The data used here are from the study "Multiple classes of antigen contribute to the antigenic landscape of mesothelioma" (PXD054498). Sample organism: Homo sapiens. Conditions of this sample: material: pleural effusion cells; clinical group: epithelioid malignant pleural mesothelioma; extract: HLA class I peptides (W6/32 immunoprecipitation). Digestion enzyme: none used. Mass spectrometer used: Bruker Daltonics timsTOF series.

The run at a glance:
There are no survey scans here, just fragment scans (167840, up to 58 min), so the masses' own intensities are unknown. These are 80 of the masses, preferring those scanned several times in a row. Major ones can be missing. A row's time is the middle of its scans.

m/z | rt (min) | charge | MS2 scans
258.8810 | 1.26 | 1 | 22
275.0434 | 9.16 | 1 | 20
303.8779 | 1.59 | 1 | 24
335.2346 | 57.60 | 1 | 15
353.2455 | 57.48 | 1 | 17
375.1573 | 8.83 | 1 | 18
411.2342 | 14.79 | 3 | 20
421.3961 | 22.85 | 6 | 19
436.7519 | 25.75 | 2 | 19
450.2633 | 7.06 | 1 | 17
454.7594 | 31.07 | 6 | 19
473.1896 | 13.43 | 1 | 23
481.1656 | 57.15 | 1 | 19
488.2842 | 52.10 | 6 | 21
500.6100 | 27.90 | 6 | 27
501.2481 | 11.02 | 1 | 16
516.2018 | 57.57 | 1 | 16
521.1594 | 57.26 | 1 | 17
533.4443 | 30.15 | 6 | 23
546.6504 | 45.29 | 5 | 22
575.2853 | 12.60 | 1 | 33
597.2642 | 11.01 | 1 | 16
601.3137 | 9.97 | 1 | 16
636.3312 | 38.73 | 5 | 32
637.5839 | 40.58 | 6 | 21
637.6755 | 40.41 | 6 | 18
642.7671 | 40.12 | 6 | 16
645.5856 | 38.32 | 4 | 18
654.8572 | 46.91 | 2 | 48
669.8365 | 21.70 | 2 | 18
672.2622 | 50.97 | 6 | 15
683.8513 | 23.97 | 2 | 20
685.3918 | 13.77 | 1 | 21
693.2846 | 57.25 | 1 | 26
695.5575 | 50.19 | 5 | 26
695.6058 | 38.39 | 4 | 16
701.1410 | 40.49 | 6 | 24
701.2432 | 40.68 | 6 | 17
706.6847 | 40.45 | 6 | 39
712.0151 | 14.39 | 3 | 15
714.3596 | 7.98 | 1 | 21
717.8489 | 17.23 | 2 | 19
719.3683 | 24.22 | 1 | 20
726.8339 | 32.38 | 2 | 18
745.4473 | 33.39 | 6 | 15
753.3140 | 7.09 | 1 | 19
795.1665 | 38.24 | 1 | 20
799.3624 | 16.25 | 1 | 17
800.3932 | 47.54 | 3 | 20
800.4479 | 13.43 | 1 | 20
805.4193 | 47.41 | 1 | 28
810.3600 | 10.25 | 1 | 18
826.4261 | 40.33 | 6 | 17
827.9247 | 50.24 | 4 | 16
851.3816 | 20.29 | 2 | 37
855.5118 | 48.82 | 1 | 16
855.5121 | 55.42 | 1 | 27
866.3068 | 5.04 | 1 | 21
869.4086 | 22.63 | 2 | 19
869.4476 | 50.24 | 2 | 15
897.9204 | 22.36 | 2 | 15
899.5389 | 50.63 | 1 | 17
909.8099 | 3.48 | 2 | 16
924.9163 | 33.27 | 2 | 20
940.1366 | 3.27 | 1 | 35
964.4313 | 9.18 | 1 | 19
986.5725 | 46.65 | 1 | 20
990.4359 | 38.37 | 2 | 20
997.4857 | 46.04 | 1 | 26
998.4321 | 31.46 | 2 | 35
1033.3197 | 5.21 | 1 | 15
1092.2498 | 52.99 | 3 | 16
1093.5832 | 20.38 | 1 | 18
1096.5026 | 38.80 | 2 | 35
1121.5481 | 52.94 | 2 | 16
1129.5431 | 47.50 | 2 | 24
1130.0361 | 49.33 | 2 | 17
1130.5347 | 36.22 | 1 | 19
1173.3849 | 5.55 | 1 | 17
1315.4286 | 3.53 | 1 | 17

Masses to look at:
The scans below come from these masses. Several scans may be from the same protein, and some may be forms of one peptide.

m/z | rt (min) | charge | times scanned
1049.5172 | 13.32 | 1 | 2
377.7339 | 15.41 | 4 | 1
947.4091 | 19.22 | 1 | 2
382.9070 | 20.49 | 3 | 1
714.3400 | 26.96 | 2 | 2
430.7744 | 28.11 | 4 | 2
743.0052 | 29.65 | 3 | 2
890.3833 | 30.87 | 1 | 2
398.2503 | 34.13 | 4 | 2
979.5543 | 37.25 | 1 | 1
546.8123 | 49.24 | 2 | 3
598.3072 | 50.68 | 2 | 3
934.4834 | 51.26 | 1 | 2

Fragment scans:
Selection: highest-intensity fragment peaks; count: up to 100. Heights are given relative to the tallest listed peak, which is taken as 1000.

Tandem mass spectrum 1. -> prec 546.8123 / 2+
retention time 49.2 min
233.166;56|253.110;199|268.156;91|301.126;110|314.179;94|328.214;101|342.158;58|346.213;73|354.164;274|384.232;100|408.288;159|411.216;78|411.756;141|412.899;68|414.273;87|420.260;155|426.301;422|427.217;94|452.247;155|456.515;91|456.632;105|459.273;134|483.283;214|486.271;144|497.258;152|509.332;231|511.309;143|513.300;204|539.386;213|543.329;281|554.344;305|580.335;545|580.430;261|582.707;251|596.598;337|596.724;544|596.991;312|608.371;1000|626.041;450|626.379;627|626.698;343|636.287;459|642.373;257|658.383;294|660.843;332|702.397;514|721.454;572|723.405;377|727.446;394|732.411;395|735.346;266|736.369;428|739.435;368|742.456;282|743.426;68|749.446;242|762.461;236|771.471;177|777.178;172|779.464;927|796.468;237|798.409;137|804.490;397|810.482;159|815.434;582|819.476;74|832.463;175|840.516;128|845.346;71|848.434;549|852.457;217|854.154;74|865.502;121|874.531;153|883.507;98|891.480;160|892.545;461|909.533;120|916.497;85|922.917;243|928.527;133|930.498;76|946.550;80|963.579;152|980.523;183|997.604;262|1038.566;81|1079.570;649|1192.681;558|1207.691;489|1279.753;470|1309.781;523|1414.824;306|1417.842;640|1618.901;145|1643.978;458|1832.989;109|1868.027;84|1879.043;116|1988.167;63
What each peak is: y3 at 354.164; y5 at 580.335; y7 at 779.464; y8 at 892.545; y9 at 963.579; b5 at 513.300; b6 at 626.379; b8 at 840.516; y8-H2O at 874.531; y9-NH3 at 946.550; b6-H2O at 608.371; b7-H2O at 721.454; b8-H2O++ at 411.756; b9-H2O at 909.533; int. IAKL at 426.301
Proposed peptides:
1. EAIAKLITSF, 0.99
Protein: Cytochrome b-245 chaperone 1 (CYBC1, Q9BQA9)

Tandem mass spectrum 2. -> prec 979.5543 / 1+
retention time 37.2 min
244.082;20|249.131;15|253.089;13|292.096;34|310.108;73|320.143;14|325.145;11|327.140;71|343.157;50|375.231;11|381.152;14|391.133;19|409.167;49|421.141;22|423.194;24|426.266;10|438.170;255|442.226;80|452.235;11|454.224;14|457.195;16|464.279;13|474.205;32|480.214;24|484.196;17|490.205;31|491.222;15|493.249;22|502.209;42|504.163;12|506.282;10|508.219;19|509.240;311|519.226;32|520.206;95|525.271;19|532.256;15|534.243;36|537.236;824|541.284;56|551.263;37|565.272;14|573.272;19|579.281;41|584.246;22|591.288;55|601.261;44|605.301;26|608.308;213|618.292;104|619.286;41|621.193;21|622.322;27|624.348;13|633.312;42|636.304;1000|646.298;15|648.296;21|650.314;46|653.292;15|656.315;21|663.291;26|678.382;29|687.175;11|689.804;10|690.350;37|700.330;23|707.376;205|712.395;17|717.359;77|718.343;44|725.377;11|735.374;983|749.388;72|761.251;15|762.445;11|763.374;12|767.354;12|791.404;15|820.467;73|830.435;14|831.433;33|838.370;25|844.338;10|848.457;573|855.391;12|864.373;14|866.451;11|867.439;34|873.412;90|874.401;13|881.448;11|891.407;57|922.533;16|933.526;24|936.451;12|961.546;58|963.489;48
What each peak is: y8 at 922.533; b3 at 310.108; b4 at 438.170; b5 at 537.236; b6 at 636.304; b7 at 735.374; b8 at 848.457; b4-NH3 at 421.141; b5-H2O at 519.226; b5-NH3 at 520.206; b6-H2O at 618.292; b6-NH3 at 619.286; b7-H2O at 717.359; b7-NH3 at 718.343; b8-H2O at 830.435; b8-NH3 at 831.433; a5 at 509.240; a6 at 608.308; a7 at 707.376; a8 at 820.467; p-H2O at 961.546; int. HD at 253.089; int. DQV at 343.157; int. HDQ at 381.152; int. QVVV at 426.266; int. DQVV at 442.226; int. HDQV at 480.214
Proposed peptides:
1. GHDQVVVLL, 0.99
Protein: Cytochrome b-245 chaperone 1 (CYBC1, Q9BQA9)

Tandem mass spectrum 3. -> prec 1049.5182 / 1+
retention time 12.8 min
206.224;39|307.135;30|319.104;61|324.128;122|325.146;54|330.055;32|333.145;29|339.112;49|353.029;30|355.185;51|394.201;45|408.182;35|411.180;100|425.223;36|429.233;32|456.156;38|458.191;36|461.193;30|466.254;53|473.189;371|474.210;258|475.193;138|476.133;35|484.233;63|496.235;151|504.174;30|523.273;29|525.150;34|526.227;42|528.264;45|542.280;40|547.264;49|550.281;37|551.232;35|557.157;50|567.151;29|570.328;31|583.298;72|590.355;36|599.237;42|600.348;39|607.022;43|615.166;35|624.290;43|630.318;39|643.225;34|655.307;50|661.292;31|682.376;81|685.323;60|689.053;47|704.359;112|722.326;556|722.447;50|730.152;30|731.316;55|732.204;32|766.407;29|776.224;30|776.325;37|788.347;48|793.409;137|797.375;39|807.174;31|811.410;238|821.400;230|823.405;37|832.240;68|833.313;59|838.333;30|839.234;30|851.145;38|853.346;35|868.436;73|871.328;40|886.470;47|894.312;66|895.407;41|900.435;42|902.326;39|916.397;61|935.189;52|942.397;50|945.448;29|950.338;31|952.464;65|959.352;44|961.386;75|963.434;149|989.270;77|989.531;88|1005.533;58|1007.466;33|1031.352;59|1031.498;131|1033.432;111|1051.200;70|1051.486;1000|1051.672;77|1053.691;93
What each peak is: y4 at 496.235; y6 at 722.326; y7 at 821.400; b4 at 425.223; b6 at 682.376; b7 at 811.410; b8 at 868.436; b7-H2O at 793.409; p-H2O at 1031.498; int. PEKE at 484.233
Proposed peptides:
1. VEVPEKEGY, 0.99
Protein: UV-stimulated scaffold protein A (UVSSA, Q2YD98)

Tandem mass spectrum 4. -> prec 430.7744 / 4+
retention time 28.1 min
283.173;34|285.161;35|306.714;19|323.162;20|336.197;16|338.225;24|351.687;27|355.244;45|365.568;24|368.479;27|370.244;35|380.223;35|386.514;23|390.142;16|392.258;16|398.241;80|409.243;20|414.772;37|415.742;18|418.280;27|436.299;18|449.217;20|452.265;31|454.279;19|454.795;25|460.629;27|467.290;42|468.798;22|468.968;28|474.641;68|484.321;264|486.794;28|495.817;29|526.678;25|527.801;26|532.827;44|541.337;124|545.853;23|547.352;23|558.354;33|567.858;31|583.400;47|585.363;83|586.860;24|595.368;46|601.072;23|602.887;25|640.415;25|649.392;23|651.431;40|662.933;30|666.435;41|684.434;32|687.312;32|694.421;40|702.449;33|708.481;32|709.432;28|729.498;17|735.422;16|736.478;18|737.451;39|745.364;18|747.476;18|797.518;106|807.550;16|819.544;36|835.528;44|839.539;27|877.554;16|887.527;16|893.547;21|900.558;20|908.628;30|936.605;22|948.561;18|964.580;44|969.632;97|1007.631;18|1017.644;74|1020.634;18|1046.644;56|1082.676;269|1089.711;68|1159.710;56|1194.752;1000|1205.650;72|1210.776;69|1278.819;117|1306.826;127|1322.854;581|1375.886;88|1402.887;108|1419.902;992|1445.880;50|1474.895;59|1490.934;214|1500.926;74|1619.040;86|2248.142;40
What each peak is: y4 at 484.321; y5 at 585.363; y6 at 684.434; y7 at 797.518; y9++ at 541.337; y10 at 1194.752; y11 at 1322.854; y12 at 1419.902; y13 at 1490.934; y14 at 1619.040; b4 at 398.241; y3-NH3 at 370.244; y4-NH3 at 467.290; y6-H2O at 666.435; y8-NH3 at 936.605; y8-NH3++ at 468.798; y9-NH3++ at 532.827; y12-NH3 at 1402.887; y13-NH3++ at 737.451; b3-H2O at 283.173; b4-H2O at 380.223; int. QR at 285.161; int. VTPR at 454.279; int. PKIQRL at 736.478
Proposed peptides:
1. TKAPKIQRLVTPRVL, 0.99
Protein: Small ribosomal subunit protein eS6 (RPS6, P62753)

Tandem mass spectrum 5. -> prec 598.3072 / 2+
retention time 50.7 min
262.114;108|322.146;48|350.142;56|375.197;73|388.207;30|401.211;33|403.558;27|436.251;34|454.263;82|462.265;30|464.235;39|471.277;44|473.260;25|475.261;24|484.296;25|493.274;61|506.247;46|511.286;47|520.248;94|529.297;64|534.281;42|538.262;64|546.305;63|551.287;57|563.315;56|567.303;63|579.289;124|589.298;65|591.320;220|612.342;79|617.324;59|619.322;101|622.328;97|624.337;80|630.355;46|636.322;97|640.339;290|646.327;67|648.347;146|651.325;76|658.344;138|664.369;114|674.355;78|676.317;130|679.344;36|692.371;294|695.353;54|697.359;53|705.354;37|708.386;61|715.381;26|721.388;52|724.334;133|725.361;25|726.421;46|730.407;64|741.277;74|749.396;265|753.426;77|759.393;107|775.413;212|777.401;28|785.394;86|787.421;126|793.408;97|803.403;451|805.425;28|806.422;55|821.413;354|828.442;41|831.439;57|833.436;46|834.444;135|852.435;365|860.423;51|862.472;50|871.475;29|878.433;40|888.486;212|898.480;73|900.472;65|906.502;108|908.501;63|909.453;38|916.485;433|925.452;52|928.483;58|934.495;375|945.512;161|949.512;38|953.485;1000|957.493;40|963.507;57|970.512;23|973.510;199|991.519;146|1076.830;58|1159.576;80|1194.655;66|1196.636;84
What each peak is: y2 at 262.114; y3 at 375.197; y4 at 538.262; y5 at 724.334; y6 at 852.435; y7 at 953.485; b5 at 658.344; b6 at 821.413; b7 at 934.495; b8 at 991.519; y4-H2O at 520.248; b4-H2O at 454.263; b5-H2O at 640.339; b6-H2O at 803.403; b7-H2O at 916.485; b8-H2O at 973.510; a5 at 630.355; a6 at 793.408; a7 at 906.502; p-H2O++ at 589.298; int. WY at 350.142; int. TKWY at 579.289; int. KWYL at 591.320
Proposed peptides:
1. EITKWYLGW, 0.99
Protein: Tuftelin-interacting protein 11 (TFIP11, Q9UBB9)

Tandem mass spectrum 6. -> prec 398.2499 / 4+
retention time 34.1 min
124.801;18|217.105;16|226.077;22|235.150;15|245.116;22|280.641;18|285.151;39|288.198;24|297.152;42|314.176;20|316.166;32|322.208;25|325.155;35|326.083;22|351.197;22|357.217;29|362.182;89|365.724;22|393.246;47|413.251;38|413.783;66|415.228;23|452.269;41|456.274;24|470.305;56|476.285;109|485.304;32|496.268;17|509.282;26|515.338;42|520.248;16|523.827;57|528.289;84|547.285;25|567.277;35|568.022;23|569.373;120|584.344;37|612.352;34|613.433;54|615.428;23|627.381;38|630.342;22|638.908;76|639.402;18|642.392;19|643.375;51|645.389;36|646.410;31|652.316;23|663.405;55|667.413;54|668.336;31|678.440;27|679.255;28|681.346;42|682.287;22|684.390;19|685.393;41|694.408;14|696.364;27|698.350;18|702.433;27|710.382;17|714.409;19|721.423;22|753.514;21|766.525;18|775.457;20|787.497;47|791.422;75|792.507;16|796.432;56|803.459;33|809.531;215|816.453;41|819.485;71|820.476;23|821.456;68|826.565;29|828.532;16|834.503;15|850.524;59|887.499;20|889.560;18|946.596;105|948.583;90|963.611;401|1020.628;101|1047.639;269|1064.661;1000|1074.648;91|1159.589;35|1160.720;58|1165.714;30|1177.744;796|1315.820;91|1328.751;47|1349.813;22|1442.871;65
What each peak is: y5 at 613.433; y7 at 826.565; y7++ at 413.783; y8 at 963.611; y9 at 1064.661; y10 at 1177.744; y10+++ at 393.246; y11++ at 638.908; y12++ at 667.413; b3 at 314.176; b4 at 413.251; b6 at 627.381; b8 at 821.456; y7-NH3 at 809.531; y8-NH3 at 946.596; y9-NH3 at 1047.639; y9-H2O++ at 523.827; y10-NH3 at 1160.720; y12-H2O at 1315.820; b3-NH3 at 297.152; b8-H2O at 803.459; b12-NH3 at 1328.751; b13-NH3++ at 721.423; int. QGV at 285.151; y11++ isotope at 639.402
Proposed peptides:
1. KQGVLTHGRVRLLL, 0.99
Protein: Small ribosomal subunit protein eS6 (RPS6, P62753)

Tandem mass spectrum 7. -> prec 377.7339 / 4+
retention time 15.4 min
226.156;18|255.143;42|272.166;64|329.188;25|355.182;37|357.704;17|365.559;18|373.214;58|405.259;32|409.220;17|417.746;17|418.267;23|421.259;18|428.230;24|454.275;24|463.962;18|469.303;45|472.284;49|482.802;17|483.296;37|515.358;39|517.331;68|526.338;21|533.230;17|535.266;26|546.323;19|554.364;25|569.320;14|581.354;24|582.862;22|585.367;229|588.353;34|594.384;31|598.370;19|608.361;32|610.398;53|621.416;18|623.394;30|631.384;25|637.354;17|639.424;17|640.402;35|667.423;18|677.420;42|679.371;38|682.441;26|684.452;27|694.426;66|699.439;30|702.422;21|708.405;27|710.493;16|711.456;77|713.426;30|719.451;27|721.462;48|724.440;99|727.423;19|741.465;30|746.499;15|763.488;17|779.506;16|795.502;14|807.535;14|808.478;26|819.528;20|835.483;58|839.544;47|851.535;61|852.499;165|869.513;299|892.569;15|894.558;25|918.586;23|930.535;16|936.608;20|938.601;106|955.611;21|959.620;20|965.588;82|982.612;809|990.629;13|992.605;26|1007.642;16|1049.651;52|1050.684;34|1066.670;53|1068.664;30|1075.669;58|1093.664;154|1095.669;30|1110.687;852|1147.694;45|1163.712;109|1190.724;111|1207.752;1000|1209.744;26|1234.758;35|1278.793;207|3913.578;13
Relative to scan 4, this peptide measures about 212.16 Da lighter. Moved by the same mass: that scan's y4 to 272.166 (y2 here), y6 to 472.284 (y4 here), y7 to 585.367 (y5 here), y10 to 982.612 (y8 here), y11 to 1110.687 (y9 here).
What each peak is: y2 at 272.166; y3 at 373.214; y4 at 472.284; y5 at 585.367; y6 at 741.465; y7 at 869.513; y8 at 982.612; y9 at 1110.687; y10 at 1207.752; y11 at 1278.793; b5 at 526.338; b6 at 639.424; b12++ at 667.423; y2-NH3 at 255.143; y4-H2O at 454.275; y6-NH3 at 724.440; y7-H2O at 851.535; y7-NH3 at 852.499; y8-NH3 at 965.588; y8-H2O++ at 482.802; y8-NH3++ at 483.296; y9-NH3 at 1093.664; y10-NH3 at 1190.724; y11-NH3++ at 631.384; b6-H2O at 621.416; b11-NH3++ at 610.398; int. PK at 226.156; int. PKIQR at 623.394
Proposed peptides:
1. TKAPKIQRLVTPR, 0.90
Protein: Small ribosomal subunit protein eS6 (RPS6, P62753)

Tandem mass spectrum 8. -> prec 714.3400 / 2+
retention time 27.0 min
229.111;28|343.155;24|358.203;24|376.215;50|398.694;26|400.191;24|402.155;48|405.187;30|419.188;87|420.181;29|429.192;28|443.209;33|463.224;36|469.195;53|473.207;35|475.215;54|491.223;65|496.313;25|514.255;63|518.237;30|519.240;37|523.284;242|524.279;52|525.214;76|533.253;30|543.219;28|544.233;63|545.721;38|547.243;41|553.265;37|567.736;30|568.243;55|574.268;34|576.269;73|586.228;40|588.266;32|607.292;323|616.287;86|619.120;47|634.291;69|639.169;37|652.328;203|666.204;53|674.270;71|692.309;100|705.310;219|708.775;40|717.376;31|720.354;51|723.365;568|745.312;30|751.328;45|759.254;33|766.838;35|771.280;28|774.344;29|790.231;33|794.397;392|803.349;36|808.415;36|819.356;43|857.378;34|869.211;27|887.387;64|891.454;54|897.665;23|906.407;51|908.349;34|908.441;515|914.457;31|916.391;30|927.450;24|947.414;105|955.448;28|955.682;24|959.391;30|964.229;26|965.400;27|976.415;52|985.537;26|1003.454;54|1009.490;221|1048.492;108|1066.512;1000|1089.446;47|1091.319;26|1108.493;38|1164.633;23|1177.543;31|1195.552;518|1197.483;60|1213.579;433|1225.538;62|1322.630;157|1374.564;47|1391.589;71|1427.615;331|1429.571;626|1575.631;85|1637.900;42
What each peak is: y3 at 376.215; y4 at 523.284; y5 at 652.328; y6 at 723.365; y7 at 794.397; y8 at 908.441; y9 at 1009.490; y10 at 1066.512; y11 at 1213.579; y11++ at 607.292; b4 at 419.188; b7 at 705.310; y3-H2O at 358.203; y10-H2O at 1048.492; y11-H2O at 1195.552; b9-H2O at 887.387; int. FGTN at 420.181; y4 isotope at 524.279
Proposed peptides:
1. DVFGTNAAEFQTK, 0.99
Protein: Splicing factor 3B subunit 2 (SF3B2, Q13435)

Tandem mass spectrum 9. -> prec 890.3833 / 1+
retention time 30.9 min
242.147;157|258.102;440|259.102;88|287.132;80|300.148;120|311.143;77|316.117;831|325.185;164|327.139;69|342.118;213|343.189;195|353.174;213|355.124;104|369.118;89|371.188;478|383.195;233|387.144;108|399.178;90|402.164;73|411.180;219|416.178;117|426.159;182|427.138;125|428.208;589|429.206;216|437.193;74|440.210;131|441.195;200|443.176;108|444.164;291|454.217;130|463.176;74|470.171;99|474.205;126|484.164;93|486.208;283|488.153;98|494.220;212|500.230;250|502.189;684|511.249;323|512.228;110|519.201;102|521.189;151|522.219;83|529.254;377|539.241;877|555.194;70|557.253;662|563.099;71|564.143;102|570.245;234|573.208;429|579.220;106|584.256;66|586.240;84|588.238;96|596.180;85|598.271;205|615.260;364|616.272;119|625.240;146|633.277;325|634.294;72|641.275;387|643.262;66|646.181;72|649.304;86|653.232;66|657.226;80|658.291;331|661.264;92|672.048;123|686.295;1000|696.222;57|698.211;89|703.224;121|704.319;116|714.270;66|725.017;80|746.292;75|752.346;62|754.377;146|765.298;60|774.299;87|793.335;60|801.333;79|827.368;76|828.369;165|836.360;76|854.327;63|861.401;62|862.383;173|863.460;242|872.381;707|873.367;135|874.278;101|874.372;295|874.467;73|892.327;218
What each peak is: y3 at 463.176; y5 at 633.277; y6 at 704.319; b3 at 258.102; b4 at 371.188; b5 at 428.208; b6 at 557.253; b7 at 686.295; y4-H2O at 502.189; y5-H2O at 615.260; y7-H2O at 801.333; b4-H2O at 353.174; b6-H2O at 539.241; a4 at 343.189; a6 at 529.254; a7 at 658.291; p-H2O at 872.381; p-NH3 at 873.367; int. ALG at 242.147; int. DAL at 300.148; b3 isotope at 259.102; b5 isotope at 429.206; y5-H2O isotope at 616.272
Proposed peptides:
1. ADALGEEW, 0.99
Protein: Small ribosomal subunit protein eS6 (RPS6, P62753)

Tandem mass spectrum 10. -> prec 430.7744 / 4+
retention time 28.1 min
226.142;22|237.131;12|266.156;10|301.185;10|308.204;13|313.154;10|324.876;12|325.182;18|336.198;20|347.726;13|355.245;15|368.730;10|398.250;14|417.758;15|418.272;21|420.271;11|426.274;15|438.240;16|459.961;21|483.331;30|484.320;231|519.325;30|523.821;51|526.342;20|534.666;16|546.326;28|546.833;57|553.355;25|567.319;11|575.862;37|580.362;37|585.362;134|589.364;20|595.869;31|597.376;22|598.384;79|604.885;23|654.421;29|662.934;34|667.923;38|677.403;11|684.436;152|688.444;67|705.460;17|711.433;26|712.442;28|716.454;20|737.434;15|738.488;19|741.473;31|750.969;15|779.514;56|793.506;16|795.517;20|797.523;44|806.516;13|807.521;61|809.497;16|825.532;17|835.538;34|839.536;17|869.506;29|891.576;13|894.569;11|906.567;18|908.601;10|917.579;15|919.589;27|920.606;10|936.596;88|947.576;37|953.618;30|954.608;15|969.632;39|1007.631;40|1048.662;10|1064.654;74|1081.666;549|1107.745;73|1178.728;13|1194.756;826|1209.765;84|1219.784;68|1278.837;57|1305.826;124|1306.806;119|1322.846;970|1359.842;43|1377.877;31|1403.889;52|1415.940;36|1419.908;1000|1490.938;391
Same precursor as scan 4 and at about the same time. The peaks in common include scan 4's y4, y5, y6, y7, y10, y11, y12 and y13.
What each peak is: y4 at 484.320; y5 at 585.362; y6 at 684.436; y7 at 797.523; y8 at 953.618; y9 at 1081.666; y10 at 1194.756; y11 at 1322.846; y12 at 1419.908; y13 at 1490.938; b3 at 301.185; y7-H2O at 779.514; y8-NH3 at 936.596; y9-NH3 at 1064.654; y10-NH3++ at 589.364; y11-NH3 at 1305.826; p-H2O++++ at 426.274; int. IQR at 398.250; int. KIQR at 526.342; y8 isotope at 954.608
Proposed peptides:
1. TKAPKIQRLVTPRVL, 0.99
Protein: Small ribosomal subunit protein eS6 (RPS6, P62753)

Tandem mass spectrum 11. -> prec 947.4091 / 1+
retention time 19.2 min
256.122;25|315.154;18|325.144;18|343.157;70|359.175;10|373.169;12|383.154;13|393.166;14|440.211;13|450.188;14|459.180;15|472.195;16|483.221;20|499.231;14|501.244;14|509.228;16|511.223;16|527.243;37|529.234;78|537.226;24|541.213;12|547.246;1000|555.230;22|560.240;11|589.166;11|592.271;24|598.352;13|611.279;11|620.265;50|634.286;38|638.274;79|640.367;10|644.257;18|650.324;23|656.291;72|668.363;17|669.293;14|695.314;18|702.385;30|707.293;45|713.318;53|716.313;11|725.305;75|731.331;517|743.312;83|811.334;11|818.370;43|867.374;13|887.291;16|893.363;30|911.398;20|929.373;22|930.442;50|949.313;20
What each peak is: y3 at 393.166; y4 at 450.188; y5 at 547.246; y6 at 634.286; y7 at 731.331; y8 at 818.370; b6 at 555.230; b7 at 656.291; b8 at 743.312; y5-H2O at 529.234; y7-H2O at 713.318; b4-H2O at 383.154; b6-H2O at 537.226; b7-H2O at 638.274; b8-H2O at 725.305; a6 at 527.243; p-H2O at 929.373; int. PGT at 256.122; int. SPGT at 343.157; int. PSPGT at 440.211
Proposed peptides:
1. ESPSPGTSW, 0.99
Protein: Hypoxia-inducible lipid droplet-associated protein (HILPDA, Q9Y5L2)

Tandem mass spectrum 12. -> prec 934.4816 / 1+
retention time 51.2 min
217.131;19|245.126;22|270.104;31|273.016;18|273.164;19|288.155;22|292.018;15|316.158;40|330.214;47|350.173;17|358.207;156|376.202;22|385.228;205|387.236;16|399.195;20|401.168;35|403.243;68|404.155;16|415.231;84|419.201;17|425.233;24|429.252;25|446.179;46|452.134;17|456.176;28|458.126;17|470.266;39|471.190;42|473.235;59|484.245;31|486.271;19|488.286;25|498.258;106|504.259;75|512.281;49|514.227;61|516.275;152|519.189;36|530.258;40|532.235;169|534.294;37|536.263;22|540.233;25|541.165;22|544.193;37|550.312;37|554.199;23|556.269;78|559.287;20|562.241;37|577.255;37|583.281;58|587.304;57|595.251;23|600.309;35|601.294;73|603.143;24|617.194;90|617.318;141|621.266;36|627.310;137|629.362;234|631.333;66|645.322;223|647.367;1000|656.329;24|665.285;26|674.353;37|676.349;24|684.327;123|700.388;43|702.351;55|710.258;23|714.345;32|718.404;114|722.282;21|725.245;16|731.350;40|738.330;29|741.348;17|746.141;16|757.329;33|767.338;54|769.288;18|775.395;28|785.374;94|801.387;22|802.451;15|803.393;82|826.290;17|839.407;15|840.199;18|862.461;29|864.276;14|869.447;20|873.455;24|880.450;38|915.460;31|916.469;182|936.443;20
What each peak is: y4 at 403.243; y5 at 550.312; y6 at 647.367; y7 at 718.404; b5 at 532.235; b6 at 645.322; b7 at 702.351; b8 at 803.393; y4-H2O at 385.228; y6-H2O at 629.362; y7-H2O at 700.388; b5-H2O at 514.227; b6-H2O at 627.310; b7-H2O at 684.327; b8-H2O at 785.374; a6 at 617.318; a7 at 674.353; a8 at 775.395; p-H2O at 916.469; int. PF-CO at 217.131; int. PF at 245.126; int. APF at 316.158; int. PFL at 358.207; int. PFLG at 415.231; int. PFLGT at 516.275
Proposed peptides:
1. DTAPFLGTL, 0.99
Protein: Leucine-rich repeat flightless-interacting protein 1 (LRRFIP1, Q32MZ4)

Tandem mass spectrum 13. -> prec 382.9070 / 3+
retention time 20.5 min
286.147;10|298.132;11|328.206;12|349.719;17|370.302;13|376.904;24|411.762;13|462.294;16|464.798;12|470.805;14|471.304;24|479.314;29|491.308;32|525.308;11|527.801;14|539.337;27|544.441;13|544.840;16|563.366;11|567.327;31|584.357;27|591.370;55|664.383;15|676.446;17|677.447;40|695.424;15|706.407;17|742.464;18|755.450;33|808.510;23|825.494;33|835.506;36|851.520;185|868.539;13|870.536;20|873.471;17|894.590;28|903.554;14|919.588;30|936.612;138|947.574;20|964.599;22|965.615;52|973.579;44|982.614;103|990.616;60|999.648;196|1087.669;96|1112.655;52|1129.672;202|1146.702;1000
What each peak is: y4 at 563.366; y5 at 676.446; y7 at 919.588; y8 at 990.616; b5 at 584.357; b7 at 868.539; b8++ at 491.308; y8-NH3 at 973.579; b5-NH3 at 567.327; b7-NH3 at 851.520; b8-NH3 at 964.599; p-H2O+++ at 376.904; p at 1146.702
Proposed peptides:
1. RASRIRKLF, 0.95
Protein: Small ribosomal subunit protein eS6 (RPS6, P62753)

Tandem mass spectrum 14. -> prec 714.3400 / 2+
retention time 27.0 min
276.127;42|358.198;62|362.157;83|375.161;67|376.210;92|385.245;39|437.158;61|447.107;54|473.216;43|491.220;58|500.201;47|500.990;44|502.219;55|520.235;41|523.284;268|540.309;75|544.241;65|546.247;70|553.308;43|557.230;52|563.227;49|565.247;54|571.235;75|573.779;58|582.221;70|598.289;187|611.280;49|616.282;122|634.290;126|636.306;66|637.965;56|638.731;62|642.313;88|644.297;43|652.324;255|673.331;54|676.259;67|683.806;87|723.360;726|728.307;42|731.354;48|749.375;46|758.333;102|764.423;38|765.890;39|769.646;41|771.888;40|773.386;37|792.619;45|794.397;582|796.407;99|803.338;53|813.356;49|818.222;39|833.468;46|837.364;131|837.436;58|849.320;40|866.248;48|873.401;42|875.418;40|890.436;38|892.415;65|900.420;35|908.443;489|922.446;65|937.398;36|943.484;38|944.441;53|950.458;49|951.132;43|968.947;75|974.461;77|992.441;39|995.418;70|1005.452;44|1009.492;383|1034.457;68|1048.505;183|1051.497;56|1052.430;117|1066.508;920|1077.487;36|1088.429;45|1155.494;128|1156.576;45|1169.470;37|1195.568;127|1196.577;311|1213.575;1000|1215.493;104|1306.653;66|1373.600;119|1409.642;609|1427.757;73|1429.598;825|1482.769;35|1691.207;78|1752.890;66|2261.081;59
Same precursor as scan 8 and at about the same time. The peaks in common include that scan's y4, y5, y6, y7, y8, y9, y10 and y11.
What each peak is: y3 at 376.210; y4 at 523.284; y5 at 652.324; y6 at 723.360; y7 at 794.397; y8 at 908.443; y9 at 1009.492; y10 at 1066.508; y11 at 1213.575; b5 at 520.235; y8-H2O at 890.436; y10-H2O at 1048.505; y11-H2O at 1195.568; y11-H2O++ at 598.289; b5-H2O at 502.219; b8-H2O at 758.333; b10-H2O at 1034.457; int. FQ at 276.127
Proposed peptides:
1. DVFGTNAAEFQTK, 0.99
Protein: Splicing factor 3B subunit 2 (SF3B2, Q13435)

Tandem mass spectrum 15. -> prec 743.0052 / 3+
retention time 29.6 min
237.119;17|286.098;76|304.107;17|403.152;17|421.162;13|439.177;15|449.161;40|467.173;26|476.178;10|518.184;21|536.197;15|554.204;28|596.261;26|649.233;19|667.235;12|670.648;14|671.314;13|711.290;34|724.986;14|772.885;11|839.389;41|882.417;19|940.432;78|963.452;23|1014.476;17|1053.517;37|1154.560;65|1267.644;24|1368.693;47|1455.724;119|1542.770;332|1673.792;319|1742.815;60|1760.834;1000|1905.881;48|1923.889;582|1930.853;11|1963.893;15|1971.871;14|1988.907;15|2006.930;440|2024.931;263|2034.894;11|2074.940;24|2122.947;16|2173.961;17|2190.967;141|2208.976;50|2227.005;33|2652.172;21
What each peak is: y14++ at 772.885; y15 at 1673.792; y16 at 1760.834; y17 at 1923.889; y18 at 2024.931; b3 at 304.107; b4 at 467.173; b5 at 554.204; b17 at 1963.893; y16-H2O at 1742.815; y17-H2O at 1905.881; y18-H2O at 2006.930; b3-H2O at 286.098; b4-H2O at 449.161; b5-H2O at 536.197; a4 at 439.177; p at 2227.005
Proposed peptides:
1. DSTYSESFKDAATEKFRSAS, 0.90
Protein: Grainyhead-like protein 2 homolog (GRHL2, Q6ISB3)

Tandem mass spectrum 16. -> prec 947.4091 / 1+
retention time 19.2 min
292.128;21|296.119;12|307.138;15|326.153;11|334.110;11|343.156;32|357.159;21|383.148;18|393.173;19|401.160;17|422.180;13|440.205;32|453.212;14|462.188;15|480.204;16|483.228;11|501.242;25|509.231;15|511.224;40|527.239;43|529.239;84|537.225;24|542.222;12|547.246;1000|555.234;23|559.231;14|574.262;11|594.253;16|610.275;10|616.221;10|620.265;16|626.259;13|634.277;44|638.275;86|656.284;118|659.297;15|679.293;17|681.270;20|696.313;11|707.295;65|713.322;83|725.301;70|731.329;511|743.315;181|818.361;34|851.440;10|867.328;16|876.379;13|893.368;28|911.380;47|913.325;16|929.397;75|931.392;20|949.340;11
Same precursor as scan 11 and at about the same time. Shared peaks include that scan's b6, b7, b8, y3, y5, y6, y7 and y8.
What each peak is: y2 at 292.128; y3 at 393.173; y5 at 547.246; y6 at 634.277; y7 at 731.329; y8 at 818.361; b4 at 401.160; b6 at 555.234; b7 at 656.284; b8 at 743.315; y5-H2O at 529.239; y7-H2O at 713.322; b4-H2O at 383.148; b5-H2O at 480.204; b6-H2O at 537.225; b7-H2O at 638.275; b8-H2O at 725.301; a6 at 527.239; p-H2O at 929.397; int. SPGT at 343.156; int. PSPGT at 440.205
Proposed peptides:
1. ESPSPGTSW, 0.99
Protein: Hypoxia-inducible lipid droplet-associated protein (HILPDA, Q9Y5L2)

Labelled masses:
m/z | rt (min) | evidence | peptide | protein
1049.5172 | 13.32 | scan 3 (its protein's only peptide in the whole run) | VEVPEKEGY | UVSSA (rests on one peptide)
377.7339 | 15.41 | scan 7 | TKAPKIQRLVTPR | RPS6
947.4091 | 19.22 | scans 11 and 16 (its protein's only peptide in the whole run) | ESPSPGTSW | HILPDA (rests on one peptide)
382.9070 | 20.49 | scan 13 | RASRIRKLF | RPS6
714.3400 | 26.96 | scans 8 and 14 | DVFGTNAAEFQTK | SF3B2
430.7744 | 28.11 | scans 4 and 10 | TKAPKIQRLVTPRVL | RPS6
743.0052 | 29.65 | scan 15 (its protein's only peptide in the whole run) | DSTYSESFKDAATEKFRSAS | GRHL2 (rests on one peptide)
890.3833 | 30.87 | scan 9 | ADALGEEW | RPS6
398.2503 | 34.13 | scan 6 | KQGVLTHGRVRLLL | RPS6
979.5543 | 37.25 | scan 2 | GHDQVVVLL | CYBC1
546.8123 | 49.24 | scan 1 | EAIAKLITSF | CYBC1
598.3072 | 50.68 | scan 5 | EITKWYLGW | TFIP11
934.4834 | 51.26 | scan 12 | DTAPFLGTL | LRRFIP1

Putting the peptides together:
- Scans 1 and 2: 2 peptides of Cytochrome b-245 chaperone 1 (CYBC1, Q9BQA9). These scans cover residues 96-104 and 151-160 of its 187 residues.
- Scans 4, 6, 7, 9, 10 and 13: 5 peptides of Small ribosomal subunit protein eS6 (RPS6, P62753). These scans cover residues 38-45, 64-77, 137-145 and 171-185 of its 249 residues.